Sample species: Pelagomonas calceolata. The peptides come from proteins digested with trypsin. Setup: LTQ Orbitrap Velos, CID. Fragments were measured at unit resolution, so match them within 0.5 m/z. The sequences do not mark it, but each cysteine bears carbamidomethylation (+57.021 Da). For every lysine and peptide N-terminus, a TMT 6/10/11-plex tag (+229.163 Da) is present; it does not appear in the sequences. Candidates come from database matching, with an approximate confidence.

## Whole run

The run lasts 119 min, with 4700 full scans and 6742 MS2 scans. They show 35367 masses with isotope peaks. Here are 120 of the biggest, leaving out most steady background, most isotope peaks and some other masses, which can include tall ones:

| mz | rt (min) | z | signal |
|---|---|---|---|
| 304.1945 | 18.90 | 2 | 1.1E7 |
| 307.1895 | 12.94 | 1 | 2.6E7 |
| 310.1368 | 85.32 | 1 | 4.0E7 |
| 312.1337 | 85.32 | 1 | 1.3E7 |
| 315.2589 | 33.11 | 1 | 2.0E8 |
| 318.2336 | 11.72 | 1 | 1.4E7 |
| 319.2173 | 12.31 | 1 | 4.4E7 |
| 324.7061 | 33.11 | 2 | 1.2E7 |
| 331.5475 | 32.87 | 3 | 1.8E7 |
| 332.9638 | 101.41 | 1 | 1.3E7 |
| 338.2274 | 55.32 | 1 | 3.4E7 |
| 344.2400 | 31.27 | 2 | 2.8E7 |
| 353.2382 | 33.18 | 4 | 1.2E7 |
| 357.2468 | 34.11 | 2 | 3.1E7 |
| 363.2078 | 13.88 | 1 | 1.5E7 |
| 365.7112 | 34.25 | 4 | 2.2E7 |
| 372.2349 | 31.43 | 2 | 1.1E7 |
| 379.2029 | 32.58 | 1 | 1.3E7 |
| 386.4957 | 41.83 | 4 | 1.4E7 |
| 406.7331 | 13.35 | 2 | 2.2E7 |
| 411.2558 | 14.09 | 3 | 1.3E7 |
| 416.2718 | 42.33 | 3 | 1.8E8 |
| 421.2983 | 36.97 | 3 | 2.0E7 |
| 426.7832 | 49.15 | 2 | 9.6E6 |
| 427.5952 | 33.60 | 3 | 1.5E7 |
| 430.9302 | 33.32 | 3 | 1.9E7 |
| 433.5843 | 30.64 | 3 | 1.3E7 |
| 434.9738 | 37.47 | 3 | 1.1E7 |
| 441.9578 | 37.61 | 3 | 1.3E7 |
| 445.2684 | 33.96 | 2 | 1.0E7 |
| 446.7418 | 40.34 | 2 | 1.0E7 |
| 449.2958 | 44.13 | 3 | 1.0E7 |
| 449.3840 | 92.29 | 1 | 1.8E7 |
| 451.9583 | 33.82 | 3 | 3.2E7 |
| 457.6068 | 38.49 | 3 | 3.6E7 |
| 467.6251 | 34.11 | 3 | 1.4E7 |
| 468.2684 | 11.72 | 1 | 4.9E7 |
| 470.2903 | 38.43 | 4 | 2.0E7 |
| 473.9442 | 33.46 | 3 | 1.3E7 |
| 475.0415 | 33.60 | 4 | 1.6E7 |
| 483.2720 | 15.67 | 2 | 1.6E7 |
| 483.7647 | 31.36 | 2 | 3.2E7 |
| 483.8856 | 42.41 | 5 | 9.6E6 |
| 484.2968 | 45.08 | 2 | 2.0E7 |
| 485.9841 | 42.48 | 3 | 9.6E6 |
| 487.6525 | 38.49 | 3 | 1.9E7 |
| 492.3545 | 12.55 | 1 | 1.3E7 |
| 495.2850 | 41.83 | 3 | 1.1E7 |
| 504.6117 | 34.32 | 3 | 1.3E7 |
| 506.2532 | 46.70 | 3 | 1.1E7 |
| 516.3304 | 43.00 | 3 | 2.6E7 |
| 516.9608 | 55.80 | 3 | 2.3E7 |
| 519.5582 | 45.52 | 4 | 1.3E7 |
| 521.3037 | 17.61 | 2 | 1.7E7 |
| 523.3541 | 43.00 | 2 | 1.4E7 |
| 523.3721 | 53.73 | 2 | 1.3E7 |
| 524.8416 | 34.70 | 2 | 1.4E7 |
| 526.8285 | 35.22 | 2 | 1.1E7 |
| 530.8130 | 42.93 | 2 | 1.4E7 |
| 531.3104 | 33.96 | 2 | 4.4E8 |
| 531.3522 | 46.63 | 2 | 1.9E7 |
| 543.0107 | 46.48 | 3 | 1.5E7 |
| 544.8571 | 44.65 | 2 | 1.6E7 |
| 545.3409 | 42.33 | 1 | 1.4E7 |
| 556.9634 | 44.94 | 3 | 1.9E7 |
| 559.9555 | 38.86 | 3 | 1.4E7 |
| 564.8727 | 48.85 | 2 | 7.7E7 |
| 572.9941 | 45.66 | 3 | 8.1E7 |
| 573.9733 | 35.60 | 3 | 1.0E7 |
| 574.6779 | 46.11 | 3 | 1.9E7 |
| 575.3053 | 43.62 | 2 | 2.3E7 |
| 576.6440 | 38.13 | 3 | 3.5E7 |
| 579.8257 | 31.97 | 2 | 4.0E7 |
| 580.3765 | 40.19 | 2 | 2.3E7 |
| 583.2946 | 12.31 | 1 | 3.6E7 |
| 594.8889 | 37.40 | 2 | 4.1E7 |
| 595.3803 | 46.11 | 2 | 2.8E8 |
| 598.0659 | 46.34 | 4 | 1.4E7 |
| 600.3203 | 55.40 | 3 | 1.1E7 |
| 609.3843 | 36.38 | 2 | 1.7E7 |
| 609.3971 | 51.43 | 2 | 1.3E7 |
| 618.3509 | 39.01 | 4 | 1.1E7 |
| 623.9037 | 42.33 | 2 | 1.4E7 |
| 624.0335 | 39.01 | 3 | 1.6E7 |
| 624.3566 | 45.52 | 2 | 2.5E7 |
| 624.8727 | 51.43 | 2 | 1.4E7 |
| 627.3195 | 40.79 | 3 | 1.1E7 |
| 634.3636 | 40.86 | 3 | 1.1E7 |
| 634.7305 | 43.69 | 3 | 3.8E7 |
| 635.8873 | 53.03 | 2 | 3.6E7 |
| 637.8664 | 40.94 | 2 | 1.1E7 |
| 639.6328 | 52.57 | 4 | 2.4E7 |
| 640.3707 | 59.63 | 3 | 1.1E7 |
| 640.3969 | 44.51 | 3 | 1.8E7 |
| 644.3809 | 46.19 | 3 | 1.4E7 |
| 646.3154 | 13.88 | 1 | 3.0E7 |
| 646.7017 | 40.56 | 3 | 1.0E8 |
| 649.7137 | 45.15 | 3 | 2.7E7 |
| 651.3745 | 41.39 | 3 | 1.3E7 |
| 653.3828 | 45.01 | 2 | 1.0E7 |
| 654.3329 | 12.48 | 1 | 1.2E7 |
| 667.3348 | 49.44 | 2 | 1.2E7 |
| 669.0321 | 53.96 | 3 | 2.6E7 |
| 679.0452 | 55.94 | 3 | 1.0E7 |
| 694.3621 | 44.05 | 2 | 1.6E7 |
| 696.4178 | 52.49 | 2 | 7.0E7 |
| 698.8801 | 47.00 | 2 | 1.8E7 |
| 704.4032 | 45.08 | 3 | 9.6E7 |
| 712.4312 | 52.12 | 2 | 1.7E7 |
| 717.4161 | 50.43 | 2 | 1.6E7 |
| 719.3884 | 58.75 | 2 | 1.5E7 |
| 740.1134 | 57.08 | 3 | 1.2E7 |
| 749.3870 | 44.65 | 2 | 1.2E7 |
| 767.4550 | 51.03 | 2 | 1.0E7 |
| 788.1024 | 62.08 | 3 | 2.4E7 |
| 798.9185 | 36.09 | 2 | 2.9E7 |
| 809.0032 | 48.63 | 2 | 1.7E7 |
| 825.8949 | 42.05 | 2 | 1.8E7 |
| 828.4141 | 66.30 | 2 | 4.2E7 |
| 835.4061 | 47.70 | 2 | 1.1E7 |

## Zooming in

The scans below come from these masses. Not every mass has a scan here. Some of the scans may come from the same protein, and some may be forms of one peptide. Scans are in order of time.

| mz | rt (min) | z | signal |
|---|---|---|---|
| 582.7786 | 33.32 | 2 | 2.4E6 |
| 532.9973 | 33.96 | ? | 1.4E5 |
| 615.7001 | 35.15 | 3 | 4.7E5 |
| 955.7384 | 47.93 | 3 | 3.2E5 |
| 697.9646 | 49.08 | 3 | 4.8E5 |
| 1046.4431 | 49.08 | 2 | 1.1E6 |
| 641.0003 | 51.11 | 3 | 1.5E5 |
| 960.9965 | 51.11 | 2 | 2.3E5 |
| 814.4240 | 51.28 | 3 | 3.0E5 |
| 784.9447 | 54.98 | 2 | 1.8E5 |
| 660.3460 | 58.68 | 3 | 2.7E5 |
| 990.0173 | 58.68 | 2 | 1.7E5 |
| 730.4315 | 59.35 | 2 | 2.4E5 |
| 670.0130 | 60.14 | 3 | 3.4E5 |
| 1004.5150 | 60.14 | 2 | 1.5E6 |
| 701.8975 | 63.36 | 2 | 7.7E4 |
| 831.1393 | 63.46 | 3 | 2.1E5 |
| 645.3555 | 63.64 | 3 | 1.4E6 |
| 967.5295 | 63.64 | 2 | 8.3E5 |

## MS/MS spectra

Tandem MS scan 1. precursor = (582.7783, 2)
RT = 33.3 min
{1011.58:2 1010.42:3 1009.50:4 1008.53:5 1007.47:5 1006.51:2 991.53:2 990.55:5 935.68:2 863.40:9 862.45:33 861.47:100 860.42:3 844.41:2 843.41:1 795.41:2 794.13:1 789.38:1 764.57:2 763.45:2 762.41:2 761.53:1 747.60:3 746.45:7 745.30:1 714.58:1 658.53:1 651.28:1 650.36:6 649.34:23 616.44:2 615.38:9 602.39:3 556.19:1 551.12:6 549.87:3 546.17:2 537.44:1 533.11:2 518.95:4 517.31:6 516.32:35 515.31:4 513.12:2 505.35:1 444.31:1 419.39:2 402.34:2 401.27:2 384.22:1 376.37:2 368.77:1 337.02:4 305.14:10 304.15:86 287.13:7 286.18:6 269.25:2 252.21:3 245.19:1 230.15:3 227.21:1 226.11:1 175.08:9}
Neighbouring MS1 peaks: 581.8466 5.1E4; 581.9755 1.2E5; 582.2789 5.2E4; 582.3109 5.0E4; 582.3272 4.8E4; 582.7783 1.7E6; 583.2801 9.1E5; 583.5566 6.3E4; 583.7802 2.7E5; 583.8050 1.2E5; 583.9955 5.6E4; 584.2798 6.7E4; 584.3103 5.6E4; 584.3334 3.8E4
Interpretation: GNDVMDER - very strong, 99%
From: EGF-like domain-containing protein (PECAL_6P06150, A0A8J2X3H4)
Fragment ions: [(175.08, "y1"), (286.18, "y2-H2O"), (304.15, "y2"), (516.32, "b3"), (517.31, "b3 13C"), (615.38, "b4"), (616.44, "b4 13C"), (649.34, "y5"), (650.36, "y5 13C"), (844.41, "b6-NH3"), (860.42, "y7-H2O"), (861.47, "b6"), (862.45, "b6 13C"), (990.55, "b7"), (991.53, "b7 13C")]

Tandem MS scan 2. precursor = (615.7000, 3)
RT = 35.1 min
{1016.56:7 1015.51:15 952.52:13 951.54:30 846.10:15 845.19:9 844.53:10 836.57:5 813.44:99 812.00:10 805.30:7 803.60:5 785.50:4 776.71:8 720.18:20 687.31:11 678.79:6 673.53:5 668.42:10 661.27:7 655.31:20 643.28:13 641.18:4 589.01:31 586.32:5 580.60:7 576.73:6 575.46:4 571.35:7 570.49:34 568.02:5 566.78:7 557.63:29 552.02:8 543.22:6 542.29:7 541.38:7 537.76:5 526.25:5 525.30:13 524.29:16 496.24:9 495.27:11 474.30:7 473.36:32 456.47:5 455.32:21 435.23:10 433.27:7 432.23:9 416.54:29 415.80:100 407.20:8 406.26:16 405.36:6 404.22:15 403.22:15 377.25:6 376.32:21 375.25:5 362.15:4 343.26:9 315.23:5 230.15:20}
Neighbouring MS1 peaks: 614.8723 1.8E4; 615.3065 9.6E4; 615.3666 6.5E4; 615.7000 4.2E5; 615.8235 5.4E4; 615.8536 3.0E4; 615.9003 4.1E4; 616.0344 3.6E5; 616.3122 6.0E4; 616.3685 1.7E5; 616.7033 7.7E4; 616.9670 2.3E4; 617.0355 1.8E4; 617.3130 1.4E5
Interpretation: LM(+15.99)NQPADKPK - moderate, 80% or something else - very weak, 20%
From: Mitochondrial carrier protein (PCAL00307_LOCUS3813, A0A7S4E449), if the peptide is right
Fragment ions: [(315.23, "a1"), (343.26, "b1"), (376.32, "y1"), (377.25, "y1 13C"), (406.26, "b5-H2O++"), (455.32, "y2-H2O"), (456.47, "y2-H2O 13C"), (473.36, "y2"), (474.30, "y2 13C"), (557.63, "y6++"), (586.32, "b3-H2O"), (687.31, "b8++"), (1015.51, "b7")]

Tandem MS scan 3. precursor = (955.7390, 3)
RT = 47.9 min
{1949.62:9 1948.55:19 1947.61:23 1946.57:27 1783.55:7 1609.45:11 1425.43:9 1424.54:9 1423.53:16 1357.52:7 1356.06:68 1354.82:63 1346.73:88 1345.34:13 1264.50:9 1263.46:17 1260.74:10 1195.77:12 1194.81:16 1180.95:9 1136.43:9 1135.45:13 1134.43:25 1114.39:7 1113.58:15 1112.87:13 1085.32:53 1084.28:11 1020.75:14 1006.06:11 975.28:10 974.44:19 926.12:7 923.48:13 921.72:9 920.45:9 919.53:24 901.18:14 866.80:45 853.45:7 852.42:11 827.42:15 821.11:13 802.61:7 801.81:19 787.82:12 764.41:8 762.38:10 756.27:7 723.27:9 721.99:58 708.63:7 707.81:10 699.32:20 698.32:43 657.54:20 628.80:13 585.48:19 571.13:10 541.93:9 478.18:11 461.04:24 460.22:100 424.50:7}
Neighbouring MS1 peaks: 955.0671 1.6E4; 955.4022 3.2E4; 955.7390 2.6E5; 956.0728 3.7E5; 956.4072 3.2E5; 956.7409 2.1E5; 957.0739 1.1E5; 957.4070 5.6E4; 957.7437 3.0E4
Interpretation: GKCDYSSGECECFEGYMGDR - very strong, 99%
From: EGF-like domain-containing protein (PECAL_6P06150, A0A8J2X3H4)
Fragment ions: [(460.22, "b4++ or y4-H2O"), (478.18, "y4"), (541.93, "b5++"), (585.48, "b6++"), (628.80, "b7++"), (657.54, "b8++"), (698.32, "y6"), (699.32, "y6 13C"), (721.99, "b9++"), (801.81, "b10++"), (827.42, "y7"), (866.80, "b11++"), (919.53, "b4"), (920.45, "b4 13C"), (974.44, "y8"), (975.28, "y8 13C"), (1112.87, "b15++"), (1134.43, "y9"), (1135.45, "y9 13C"), (1194.81, "b16++"), (1263.46, "y10"), (1264.50, "y10 13C"), (1423.53, "y11"), (1424.54, "y11 13C"), (1609.45, "y13"), (1783.55, "y15"), (1946.57, "y16"), (1947.61, "y16 13C")]

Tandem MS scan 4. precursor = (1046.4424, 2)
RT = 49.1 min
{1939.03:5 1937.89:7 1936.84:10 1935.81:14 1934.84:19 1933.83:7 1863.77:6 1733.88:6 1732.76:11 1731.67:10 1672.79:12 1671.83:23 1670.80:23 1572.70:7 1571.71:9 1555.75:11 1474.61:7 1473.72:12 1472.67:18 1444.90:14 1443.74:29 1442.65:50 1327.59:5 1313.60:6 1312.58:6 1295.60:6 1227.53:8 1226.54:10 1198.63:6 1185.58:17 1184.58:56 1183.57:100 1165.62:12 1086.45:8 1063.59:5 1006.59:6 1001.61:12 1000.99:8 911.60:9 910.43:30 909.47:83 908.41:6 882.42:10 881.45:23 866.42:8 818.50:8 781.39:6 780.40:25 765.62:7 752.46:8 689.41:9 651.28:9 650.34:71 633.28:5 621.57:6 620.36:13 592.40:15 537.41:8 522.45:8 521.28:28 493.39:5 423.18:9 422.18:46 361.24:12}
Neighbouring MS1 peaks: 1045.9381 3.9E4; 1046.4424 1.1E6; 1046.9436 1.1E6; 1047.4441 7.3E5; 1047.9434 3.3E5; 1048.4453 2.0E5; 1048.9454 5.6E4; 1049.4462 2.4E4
Interpretation: MCVCEPGYTDIDCSR - very strong, 99%
From: EGF-like domain-containing protein (PECAL_6P06150, A0A8J2X3H4)
Fragment ions: [(361.24, "b1"), (422.18, "y3"), (423.18, "y3 13C"), (493.39, "a2"), (521.28, "b2"), (522.45, "b2 13C"), (537.41, "y4"), (592.40, "a3"), (620.36, "b3"), (633.28, "y5-NH3"), (650.34, "y5"), (651.28, "y5 13C"), (752.46, "a4"), (780.40, "b4"), (781.39, "b4 13C"), (881.45, "a5"), (909.47, "b5"), (910.43, "b5 13C"), (1006.59, "b6"), (1063.59, "b7"), (1086.45, "y9"), (1165.62, "y10-H2O"), (1183.57, "y10"), (1184.58, "y10 13C"), (1198.63, "a8"), (1226.54, "b8"), (1227.53, "b8 13C"), (1295.60, "y11-NH3"), (1312.58, "y11"), (1327.59, "b9"), (1442.65, "b10"), (1443.74, "b10 13C"), (1472.67, "y12"), (1473.72, "y12 13C"), (1555.75, "b11"), (1571.71, "y13"), (1572.70, "y13 13C"), (1670.80, "b12"), (1671.83, "b12 13C"), (1731.67, "y14"), (1732.76, "y14 13C")]

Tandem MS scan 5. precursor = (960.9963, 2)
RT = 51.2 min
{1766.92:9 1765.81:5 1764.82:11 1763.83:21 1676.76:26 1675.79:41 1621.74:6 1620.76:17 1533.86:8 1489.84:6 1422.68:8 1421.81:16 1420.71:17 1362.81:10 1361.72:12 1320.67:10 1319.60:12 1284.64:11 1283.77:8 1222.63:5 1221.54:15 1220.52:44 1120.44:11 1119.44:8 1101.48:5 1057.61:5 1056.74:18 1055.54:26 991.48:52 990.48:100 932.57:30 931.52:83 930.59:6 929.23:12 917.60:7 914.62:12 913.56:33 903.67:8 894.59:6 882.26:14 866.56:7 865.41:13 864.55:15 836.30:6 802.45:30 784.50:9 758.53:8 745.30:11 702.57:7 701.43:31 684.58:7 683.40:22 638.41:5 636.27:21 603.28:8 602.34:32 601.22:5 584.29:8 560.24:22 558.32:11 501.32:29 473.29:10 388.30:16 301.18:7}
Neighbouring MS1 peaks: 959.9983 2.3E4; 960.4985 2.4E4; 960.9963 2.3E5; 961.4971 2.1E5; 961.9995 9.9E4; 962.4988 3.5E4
Interpretation: ASLTVTEPGFEGAADAR - very strong, 99%
From: DUF2470 domain-containing protein (PECAL_2P12280, A0A8J2SHS7)
Fragment ions: [(301.18, "b1"), (388.30, "b2"), (473.29, "a3"), (501.32, "b3"), (560.24, "y6"), (584.29, "b4-H2O"), (602.34, "b4"), (603.28, "b4 13C"), (683.40, "b5-H2O"), (684.58, "b5-H2O 13C"), (701.43, "b5"), (702.57, "b5 13C"), (758.53, "y15-H2O++"), (784.50, "b6-H2O"), (802.45, "b6"), (836.30, "y8"), (913.56, "b7-H2O"), (914.62, "b7-H2O 13C"), (931.52, "b7"), (932.57, "b7 13C"), (990.48, "y10"), (991.48, "y10 13C"), (1101.48, "y11-H2O"), (1119.44, "y11"), (1220.52, "y12"), (1221.54, "y12 13C"), (1319.60, "y13"), (1320.67, "y13 13C"), (1361.72, "b11"), (1362.81, "b11 13C"), (1420.71, "y14"), (1421.81, "y14 13C"), (1489.84, "b13"), (1533.86, "y15"), (1620.76, "y16"), (1621.74, "y16 13C"), (1675.79, "b15"), (1676.76, "b15 13C")]

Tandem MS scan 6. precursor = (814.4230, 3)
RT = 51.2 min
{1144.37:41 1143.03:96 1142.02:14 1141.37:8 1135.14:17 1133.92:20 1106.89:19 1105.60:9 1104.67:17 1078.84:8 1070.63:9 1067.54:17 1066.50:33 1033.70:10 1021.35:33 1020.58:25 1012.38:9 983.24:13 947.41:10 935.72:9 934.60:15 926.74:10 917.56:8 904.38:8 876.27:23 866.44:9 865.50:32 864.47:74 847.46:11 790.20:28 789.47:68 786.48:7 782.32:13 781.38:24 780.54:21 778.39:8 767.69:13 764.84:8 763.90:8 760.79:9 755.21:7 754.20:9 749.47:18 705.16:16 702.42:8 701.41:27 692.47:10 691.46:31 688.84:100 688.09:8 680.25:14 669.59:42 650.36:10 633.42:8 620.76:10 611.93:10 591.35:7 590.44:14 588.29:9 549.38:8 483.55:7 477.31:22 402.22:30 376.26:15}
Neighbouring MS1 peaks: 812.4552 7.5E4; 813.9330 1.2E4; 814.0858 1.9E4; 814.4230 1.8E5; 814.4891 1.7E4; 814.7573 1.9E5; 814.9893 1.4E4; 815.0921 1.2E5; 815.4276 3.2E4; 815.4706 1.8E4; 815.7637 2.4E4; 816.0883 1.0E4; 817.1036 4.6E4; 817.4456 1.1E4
Interpretation: GDFTVDSDRDAVNETLTK - very strong, 99%
From: Uncharacterized protein (PECAL_4P07390, A0A8J2SN89)
Fragment ions: [(376.26, "y1"), (402.22, "b2"), (477.31, "y2"), (549.38, "b3"), (590.44, "y3"), (591.35, "y3 13C"), (611.93, "b9++"), (650.36, "b4"), (669.59, "b10++"), (688.84, "y10++"), (691.46, "y4"), (692.47, "y4 13C"), (705.16, "b11++"), (749.47, "b5"), (789.47, "y12++"), (864.47, "b6"), (865.50, "b6 13C"), (926.74, "b15++"), (934.60, "y6"), (935.72, "y6 13C"), (983.24, "b16++"), (1020.58, "y16++"), (1033.70, "y7 or b17++"), (1066.50, "b8"), (1067.54, "b8 13C"), (1104.67, "y8"), (1105.60, "y8 13C")]

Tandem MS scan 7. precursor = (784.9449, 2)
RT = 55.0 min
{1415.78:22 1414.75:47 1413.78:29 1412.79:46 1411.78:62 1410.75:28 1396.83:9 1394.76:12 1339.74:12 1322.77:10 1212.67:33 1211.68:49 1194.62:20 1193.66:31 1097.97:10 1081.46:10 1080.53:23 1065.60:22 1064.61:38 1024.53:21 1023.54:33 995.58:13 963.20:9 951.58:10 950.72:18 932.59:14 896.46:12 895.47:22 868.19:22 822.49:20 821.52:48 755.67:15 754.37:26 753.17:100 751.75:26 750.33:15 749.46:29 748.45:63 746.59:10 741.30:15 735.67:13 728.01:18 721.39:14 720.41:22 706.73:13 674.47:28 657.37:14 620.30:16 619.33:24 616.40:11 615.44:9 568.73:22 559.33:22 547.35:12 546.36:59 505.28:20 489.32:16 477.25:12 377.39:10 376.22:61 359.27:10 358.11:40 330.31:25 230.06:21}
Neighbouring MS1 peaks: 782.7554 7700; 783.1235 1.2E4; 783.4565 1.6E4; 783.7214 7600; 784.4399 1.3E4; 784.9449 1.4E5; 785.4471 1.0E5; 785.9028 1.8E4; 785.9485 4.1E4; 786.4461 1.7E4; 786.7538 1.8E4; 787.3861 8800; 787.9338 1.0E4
Interpretation: QFNEFQGLK - very strong, 99%
From: Uncharacterized protein (PCAL00307_LOCUS13690, A0A7S3ZYL3)
Fragment ions: [(330.31, "a1"), (358.11, "b1"), (376.22, "y1"), (377.39, "y1 13C"), (477.25, "a2"), (489.32, "y2"), (505.28, "b2"), (546.36, "y3"), (547.35, "y3 13C"), (619.33, "b3"), (674.47, "y4"), (720.41, "a4"), (748.45, "b4"), (749.46, "b4 13C"), (821.52, "y5"), (822.49, "y5 13C"), (895.47, "b5"), (896.46, "b5 13C"), (932.59, "y6-H2O"), (1023.54, "b6"), (1024.53, "b6 13C"), (1064.61, "y7"), (1065.60, "y7 13C"), (1080.53, "b7"), (1081.46, "b7 13C"), (1193.66, "b8"), (1211.68, "y8"), (1212.67, "y8 13C")]

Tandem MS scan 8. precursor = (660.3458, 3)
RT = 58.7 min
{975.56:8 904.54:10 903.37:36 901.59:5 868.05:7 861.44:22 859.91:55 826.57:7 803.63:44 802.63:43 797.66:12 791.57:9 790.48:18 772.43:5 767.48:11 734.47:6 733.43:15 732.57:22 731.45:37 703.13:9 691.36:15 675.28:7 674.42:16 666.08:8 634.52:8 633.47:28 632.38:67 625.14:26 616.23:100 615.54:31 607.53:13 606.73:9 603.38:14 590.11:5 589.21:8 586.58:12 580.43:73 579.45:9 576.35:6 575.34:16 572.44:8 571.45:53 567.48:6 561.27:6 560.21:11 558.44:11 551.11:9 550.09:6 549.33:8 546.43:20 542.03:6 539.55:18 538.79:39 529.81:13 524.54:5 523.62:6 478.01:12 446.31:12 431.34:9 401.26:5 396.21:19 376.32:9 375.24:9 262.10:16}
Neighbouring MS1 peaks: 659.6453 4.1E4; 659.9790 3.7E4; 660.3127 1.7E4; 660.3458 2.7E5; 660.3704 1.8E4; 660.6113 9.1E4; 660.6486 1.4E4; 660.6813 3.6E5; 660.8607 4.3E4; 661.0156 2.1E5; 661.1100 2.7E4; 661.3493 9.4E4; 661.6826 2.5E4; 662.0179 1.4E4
Interpretation: AVCMVANTTAVGEALSR - very strong, 99%
From: Tubulin alpha chain (PECAL_2P15210, A0A8J2WWD7)
Fragment ions: [(262.10, "y2"), (375.24, "y3"), (446.31, "y4"), (529.81, "b8-H2O++"), (538.79, "b8++"), (560.21, "b3 or y11++"), (575.34, "y5"), (576.35, "y5 13C"), (580.43, "b9-H2O++"), (625.14, "b10++"), (632.38, "y6"), (633.47, "y6 13C"), (674.42, "b11++"), (691.36, "b4"), (703.13, "b12++"), (731.45, "y7"), (732.57, "y7 13C"), (767.48, "b13++"), (772.43, "b5-H2O"), (790.48, "b5 or y15++"), (802.63, "y8 or b14++"), (859.91, "b15++"), (861.44, "b6"), (903.37, "y9 or b16++"), (975.56, "b7")]

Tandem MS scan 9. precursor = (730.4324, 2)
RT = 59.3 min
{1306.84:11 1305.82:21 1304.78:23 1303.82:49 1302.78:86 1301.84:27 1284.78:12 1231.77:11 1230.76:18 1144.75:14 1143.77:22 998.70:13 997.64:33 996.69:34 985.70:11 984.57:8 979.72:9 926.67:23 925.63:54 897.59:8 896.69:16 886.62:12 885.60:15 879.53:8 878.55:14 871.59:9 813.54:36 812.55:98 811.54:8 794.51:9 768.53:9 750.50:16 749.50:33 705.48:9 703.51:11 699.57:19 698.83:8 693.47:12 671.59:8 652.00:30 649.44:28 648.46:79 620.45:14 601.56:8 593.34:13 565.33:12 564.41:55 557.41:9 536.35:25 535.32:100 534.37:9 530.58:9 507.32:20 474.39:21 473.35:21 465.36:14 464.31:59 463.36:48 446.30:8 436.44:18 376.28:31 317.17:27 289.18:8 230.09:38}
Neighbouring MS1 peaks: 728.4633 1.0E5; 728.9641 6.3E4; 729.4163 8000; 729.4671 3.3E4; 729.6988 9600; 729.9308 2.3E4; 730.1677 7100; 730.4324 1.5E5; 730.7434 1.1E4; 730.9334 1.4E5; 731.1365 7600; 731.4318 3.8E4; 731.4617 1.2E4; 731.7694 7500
Interpretation: SFALTFTSK - very strong, 99%
From: EGF-like domain-containing protein (PECAL_6P06150, A0A8J2X3H4)
Fragment ions: [(289.18, "a1"), (317.17, "b1"), (376.28, "y1"), (436.44, "a2"), (463.36, "y2"), (464.31, "b2"), (465.36, "b2 13C"), (507.32, "a3"), (535.32, "b3"), (536.35, "b3 13C"), (564.41, "y3"), (565.33, "y3 13C"), (620.45, "a4"), (648.46, "b4"), (649.44, "b4 13C"), (693.47, "y4-H2O"), (749.50, "b5"), (750.50, "b5 13C"), (794.51, "y5-H2O"), (812.55, "y5"), (813.54, "y5 13C"), (878.55, "b6-H2O"), (896.69, "b6"), (897.59, "b6 13C"), (925.63, "y6"), (926.67, "y6 13C"), (979.72, "y7-NH3 or b7-H2O"), (996.69, "y7"), (1143.77, "y8"), (1144.75, "y8 13C")]

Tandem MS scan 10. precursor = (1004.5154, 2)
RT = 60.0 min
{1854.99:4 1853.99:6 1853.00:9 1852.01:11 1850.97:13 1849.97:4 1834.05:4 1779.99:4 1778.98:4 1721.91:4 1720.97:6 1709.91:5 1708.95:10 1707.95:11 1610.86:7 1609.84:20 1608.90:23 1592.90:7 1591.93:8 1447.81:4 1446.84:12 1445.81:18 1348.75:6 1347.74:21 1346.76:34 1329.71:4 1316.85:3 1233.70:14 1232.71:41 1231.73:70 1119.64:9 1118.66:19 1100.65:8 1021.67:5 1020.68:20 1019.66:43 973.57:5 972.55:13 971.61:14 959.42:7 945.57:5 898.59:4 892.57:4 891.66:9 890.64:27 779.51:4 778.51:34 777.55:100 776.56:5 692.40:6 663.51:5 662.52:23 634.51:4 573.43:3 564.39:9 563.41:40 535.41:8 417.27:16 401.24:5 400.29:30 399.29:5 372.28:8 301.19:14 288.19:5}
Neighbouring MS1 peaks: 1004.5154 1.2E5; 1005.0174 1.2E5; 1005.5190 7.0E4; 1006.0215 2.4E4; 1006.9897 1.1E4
Interpretation: AVYVDLEPTVCDEIR - very strong, 99%
From: Tubulin alpha chain (PECAL_2P15210, A0A8J2WWD7)
Fragment ions: [(288.19, "y2"), (301.19, "b1"), (372.28, "a2"), (399.29, "y3-H2O"), (400.29, "b2 or y3-NH3"), (417.27, "y3"), (535.41, "a3"), (563.41, "b3"), (564.39, "b3 13C"), (634.51, "a4"), (662.52, "b4"), (663.51, "b4 13C"), (692.40, "y5"), (777.55, "b5"), (778.51, "b5 13C"), (890.64, "b6"), (891.66, "b6 13C"), (971.61, "y8-H2O"), (1019.66, "b7"), (1020.68, "b7 13C"), (1100.65, "y9-H2O"), (1118.66, "y9"), (1119.64, "y9 13C"), (1231.73, "y10"), (1232.71, "y10 13C"), (1316.85, "b10"), (1329.71, "y11-NH3"), (1346.76, "y11"), (1347.74, "y11 13C"), (1445.81, "y12"), (1446.84, "y12 13C"), (1591.93, "b12"), (1592.90, "b12 13C"), (1608.90, "y13"), (1609.84, "y13 13C"), (1707.95, "y14"), (1708.95, "y14 13C"), (1720.97, "b13"), (1721.91, "b13 13C"), (1834.05, "b14")]

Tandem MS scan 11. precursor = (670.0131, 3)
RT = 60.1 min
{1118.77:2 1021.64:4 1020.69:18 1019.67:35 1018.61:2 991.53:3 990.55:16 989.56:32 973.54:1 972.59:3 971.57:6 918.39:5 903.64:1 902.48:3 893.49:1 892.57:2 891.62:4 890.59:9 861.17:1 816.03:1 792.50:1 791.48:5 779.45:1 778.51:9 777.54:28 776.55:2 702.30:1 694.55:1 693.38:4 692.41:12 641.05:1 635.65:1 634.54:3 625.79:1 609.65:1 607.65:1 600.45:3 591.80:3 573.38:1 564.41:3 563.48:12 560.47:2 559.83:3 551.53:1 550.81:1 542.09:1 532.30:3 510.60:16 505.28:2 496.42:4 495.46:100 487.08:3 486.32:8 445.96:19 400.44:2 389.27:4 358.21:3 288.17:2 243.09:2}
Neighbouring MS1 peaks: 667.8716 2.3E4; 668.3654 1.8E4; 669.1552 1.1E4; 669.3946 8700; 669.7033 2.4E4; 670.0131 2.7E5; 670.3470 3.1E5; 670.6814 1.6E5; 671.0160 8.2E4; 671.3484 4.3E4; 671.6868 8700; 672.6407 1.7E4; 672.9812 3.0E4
The same neutral mass as scan 10, at another charge and at about the same time. Recurring here: that scan's b3, b5, b6, b7, y2 and y5.
Interpretation: AVYVDLEPTVCDEIR - very strong, 99%
From: Tubulin alpha chain (PECAL_2P15210, A0A8J2WWD7)
Fragment ions: [(288.17, "y2"), (400.44, "b2"), (445.96, "b6++"), (486.32, "y8-H2O++"), (495.46, "y8++"), (510.60, "b7++"), (532.30, "y4"), (559.83, "y9++"), (563.48, "b3"), (564.41, "b3 13C"), (600.45, "b9-H2O++"), (634.54, "a4"), (692.41, "y5"), (693.38, "y5 13C"), (777.54, "b5"), (778.51, "b5 13C"), (791.48, "y6"), (792.50, "y6 13C"), (890.59, "b6"), (891.62, "b6 13C"), (971.57, "y8-H2O"), (972.59, "y8-H2O 13C"), (989.56, "y8"), (990.55, "y8 13C"), (1019.67, "b7"), (1020.69, "b7 13C")]

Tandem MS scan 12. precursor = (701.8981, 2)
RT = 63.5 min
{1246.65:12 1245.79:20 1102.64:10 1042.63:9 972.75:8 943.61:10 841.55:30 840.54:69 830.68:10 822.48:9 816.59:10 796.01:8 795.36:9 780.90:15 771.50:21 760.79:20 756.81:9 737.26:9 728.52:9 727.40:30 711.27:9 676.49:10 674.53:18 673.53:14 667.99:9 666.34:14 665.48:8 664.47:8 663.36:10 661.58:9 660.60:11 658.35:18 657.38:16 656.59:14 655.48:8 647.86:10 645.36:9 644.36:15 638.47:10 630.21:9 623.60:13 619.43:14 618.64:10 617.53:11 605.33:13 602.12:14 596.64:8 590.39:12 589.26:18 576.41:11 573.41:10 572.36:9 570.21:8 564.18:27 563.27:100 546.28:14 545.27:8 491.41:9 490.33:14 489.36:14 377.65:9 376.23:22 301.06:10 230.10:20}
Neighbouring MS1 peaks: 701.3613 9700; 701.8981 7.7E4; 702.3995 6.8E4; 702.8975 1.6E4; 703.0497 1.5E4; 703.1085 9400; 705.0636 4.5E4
Interpretation: AFDLPGLVGER - strong, 95%
From: Calmodulin (PECAL_2P27500, A0A8J2WV60)
Fragment ions: [(301.06, "b1"), (545.27, "b3-H2O"), (563.27, "b3"), (564.18, "b3 13C"), (573.41, "y5"), (630.21, "y6"), (658.35, "b4-H2O"), (676.49, "b4"), (727.40, "y7"), (728.52, "y7 13C"), (822.48, "y8-H2O"), (840.54, "y8"), (841.55, "y8 13C"), (943.61, "b7"), (1042.63, "b8"), (1102.64, "y10")]

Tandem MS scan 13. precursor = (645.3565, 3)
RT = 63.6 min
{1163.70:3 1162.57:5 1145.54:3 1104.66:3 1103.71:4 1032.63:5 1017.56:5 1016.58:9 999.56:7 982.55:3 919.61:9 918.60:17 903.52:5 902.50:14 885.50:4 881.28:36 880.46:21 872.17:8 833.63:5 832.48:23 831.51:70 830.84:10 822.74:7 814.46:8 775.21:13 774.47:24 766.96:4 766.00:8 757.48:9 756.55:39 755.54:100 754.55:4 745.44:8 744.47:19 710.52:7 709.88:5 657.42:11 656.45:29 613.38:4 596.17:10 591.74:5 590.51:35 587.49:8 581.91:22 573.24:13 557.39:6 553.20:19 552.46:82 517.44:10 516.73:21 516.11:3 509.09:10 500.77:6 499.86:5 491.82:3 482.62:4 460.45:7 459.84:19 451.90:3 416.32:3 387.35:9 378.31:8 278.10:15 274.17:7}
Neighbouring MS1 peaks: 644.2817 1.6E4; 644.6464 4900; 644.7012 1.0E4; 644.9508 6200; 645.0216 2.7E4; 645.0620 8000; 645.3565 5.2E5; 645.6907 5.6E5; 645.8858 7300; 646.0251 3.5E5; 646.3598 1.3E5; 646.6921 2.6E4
Interpretation: VLDVVYNASNNELVR - very strong, 99%
From: 40S ribosomal protein S8 (PECAL_3P19810, A0A8J2SGD0)
Fragment ions: [(274.17, "y2"), (378.31, "b5++"), (387.35, "y3"), (416.32, "y7++"), (451.90, "y8++"), (459.84, "b6++"), (509.09, "y9++"), (516.73, "b7++"), (552.46, "b8++"), (557.39, "b3"), (590.51, "y10++"), (596.17, "b9++"), (613.38, "y5-NH3"), (656.45, "b4"), (657.42, "b4 13C"), (709.88, "b11++"), (744.47, "y6"), (745.44, "y6 13C"), (755.54, "b5"), (756.55, "b5 13C"), (774.47, "b12++"), (814.46, "y7-NH3"), (830.84, "b13++"), (831.51, "y7"), (832.48, "y7 13C"), (880.46, "b14++"), (885.50, "y8-NH3"), (902.50, "y8"), (903.52, "y8 13C"), (918.60, "b6"), (919.61, "b6 13C"), (999.56, "y9-NH3"), (1016.58, "y9"), (1017.56, "y9 13C"), (1032.63, "b7"), (1103.71, "b8"), (1104.66, "b8 13C"), (1162.57, "y10-NH3"), (1163.70, "y10-NH3 13C")]

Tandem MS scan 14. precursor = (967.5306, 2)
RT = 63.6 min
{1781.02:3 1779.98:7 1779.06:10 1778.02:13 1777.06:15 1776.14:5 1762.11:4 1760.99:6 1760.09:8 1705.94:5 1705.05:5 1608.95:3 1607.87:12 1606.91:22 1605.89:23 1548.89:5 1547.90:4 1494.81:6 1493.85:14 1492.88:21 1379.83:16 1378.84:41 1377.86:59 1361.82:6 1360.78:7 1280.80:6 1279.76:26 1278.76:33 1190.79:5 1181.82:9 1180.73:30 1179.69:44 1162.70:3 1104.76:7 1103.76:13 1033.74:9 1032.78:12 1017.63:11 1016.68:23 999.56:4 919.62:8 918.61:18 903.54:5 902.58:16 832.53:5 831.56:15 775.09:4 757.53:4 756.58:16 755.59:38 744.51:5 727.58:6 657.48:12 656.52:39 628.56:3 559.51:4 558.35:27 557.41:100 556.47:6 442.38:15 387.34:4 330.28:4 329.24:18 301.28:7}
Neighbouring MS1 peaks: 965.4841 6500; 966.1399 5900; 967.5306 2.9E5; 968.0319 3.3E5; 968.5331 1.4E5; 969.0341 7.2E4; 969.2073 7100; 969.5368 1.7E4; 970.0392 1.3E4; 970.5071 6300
Same neutral mass as scan 13, at another charge and at about the same time. Recurring here: that scan's b6, b7, b8, y3, y6, y7, y8 and y9.
Interpretation: VLDVVYNASNNELVR - very strong, 99%
From: 40S ribosomal protein S8 (PECAL_3P19810, A0A8J2SGD0)
Fragment ions: [(301.28, "a1"), (329.24, "b1"), (387.34, "y3"), (442.38, "b2"), (557.41, "b3"), (558.35, "b3 13C"), (628.56, "a4"), (656.52, "b4"), (657.48, "b4 13C"), (727.58, "a5"), (744.51, "y6"), (755.59, "b5"), (756.58, "b5 13C"), (831.56, "y7"), (832.53, "y7 13C"), (902.58, "y8"), (903.54, "y8 13C"), (918.61, "b6"), (919.62, "b6 13C"), (999.56, "y9-NH3"), (1016.68, "y9"), (1017.63, "y9 13C"), (1032.78, "b7"), (1033.74, "b7 13C"), (1103.76, "b8"), (1104.76, "b8 13C"), (1179.69, "y10"), (1180.73, "y10 13C"), (1190.79, "b9"), (1278.76, "y11"), (1279.76, "y11 13C"), (1360.78, "y12-NH3"), (1361.82, "y12-NH3 13C"), (1377.86, "y12"), (1378.84, "y12 13C"), (1492.88, "y13"), (1493.85, "y13 13C"), (1547.90, "b12"), (1605.89, "y14"), (1606.91, "y14 13C"), (1760.09, "b14"), (1760.99, "b14 13C")]

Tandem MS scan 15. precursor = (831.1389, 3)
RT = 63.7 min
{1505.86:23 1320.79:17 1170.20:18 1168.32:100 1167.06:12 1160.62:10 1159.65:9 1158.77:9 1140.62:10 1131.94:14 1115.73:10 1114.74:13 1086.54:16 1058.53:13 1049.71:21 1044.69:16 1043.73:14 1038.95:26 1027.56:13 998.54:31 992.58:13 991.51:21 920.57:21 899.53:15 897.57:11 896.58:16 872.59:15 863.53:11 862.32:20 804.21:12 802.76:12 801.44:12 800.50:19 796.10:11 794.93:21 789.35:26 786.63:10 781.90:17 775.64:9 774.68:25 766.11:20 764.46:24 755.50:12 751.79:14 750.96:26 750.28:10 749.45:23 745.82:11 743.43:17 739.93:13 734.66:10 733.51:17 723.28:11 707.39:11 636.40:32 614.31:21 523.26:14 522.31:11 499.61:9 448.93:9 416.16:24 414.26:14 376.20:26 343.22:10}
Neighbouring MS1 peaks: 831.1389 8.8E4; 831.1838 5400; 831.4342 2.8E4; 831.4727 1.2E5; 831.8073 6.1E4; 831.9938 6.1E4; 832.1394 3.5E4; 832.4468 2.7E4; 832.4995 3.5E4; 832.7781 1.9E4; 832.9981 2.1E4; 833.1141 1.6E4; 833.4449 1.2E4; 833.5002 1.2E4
Interpretation: ADGYILEGSELAFYKK - very strong, 99%
From: 40S ribosomal protein S8 (PECAL_3P19810, A0A8J2SGD0)
Fragment ions: [(376.20, "y1"), (416.16, "b2"), (448.93, "y3++"), (522.31, "y4++"), (636.40, "b4"), (733.51, "y2"), (734.66, "y2 13C"), (749.45, "b5"), (750.28, "b5 13C"), (750.96, "y9++"), (862.32, "b6"), (896.58, "y3"), (897.57, "y3 13C"), (991.51, "b7"), (992.58, "b7 13C"), (1038.95, "y14++"), (1043.73, "y4"), (1049.71, "b15-H2O++"), (1058.53, "b15++"), (1114.74, "y5"), (1115.73, "y5 13C")]

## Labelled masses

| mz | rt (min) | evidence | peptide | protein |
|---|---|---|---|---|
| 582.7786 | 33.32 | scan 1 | GNDVMDER | EGF-like domain-containing protein (A0A8J2X3H4) |
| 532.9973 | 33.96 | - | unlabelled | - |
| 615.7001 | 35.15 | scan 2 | LM(+15.99)NQPADKPK (uncertain) | Mitochondrial carrier protein (A0A7S4E449), if the peptide is right |
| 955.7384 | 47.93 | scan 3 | GKCDYSSGECECFEGYMGDR | EGF-like domain-containing protein (A0A8J2X3H4) |
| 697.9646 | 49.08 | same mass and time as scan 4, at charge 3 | MCVCEPGYTDIDCSR | EGF-like domain-containing protein (A0A8J2X3H4) |
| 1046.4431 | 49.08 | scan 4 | MCVCEPGYTDIDCSR | EGF-like domain-containing protein (A0A8J2X3H4) |
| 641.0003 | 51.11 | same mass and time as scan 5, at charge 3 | ASLTVTEPGFEGAADAR | DUF2470 domain-containing protein (A0A8J2SHS7) |
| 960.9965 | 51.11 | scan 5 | ASLTVTEPGFEGAADAR | DUF2470 domain-containing protein (A0A8J2SHS7) |
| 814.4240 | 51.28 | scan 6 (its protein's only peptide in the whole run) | GDFTVDSDRDAVNETLTK | Uncharacterized protein (A0A8J2SN89) (rests on one peptide) |
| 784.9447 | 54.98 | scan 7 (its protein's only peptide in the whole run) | QFNEFQGLK | Uncharacterized protein (A0A7S3ZYL3) (rests on one peptide) |
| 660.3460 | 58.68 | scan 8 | AVCMVANTTAVGEALSR | Tubulin alpha chain (A0A8J2WWD7) |
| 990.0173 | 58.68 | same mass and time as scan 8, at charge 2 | AVCMVANTTAVGEALSR | Tubulin alpha chain (A0A8J2WWD7) |
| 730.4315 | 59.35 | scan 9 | SFALTFTSK | EGF-like domain-containing protein (A0A8J2X3H4) |
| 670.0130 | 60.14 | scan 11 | AVYVDLEPTVCDEIR | Tubulin alpha chain (A0A8J2WWD7) |
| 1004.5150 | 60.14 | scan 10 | AVYVDLEPTVCDEIR | Tubulin alpha chain (A0A8J2WWD7) |
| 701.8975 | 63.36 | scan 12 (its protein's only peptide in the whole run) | AFDLPGLVGER | Calmodulin (A0A8J2WV60) (rests on one peptide) |
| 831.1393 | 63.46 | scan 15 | ADGYILEGSELAFYKK | 40S ribosomal protein S8 (A0A8J2SGD0) |
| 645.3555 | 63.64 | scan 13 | VLDVVYNASNNELVR | 40S ribosomal protein S8 (A0A8J2SGD0) |
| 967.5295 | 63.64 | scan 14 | VLDVVYNASNNELVR | 40S ribosomal protein S8 (A0A8J2SGD0) |

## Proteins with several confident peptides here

- Scans 1, 3, 4 and 9: 4 peptides of EGF-like domain-containing protein (PECAL_6P06150, A0A8J2X3H4). These scans cover residues 165-179, 185-192, 244-252 and 487-506 of its 514 residues.
- Scans 8, 10 and 11: 2 peptides of Tubulin alpha chain (PECAL_2P15210, A0A8J2WWD7). These scans cover residues 65-79 and 374-390 of its 453 residues.
- Scans 13, 14 and 15: 2 peptides of 40S ribosomal protein S8 (PECAL_3P19810, A0A8J2SGD0). These scans cover residues 78-92 and 183-198 of its 208 residues.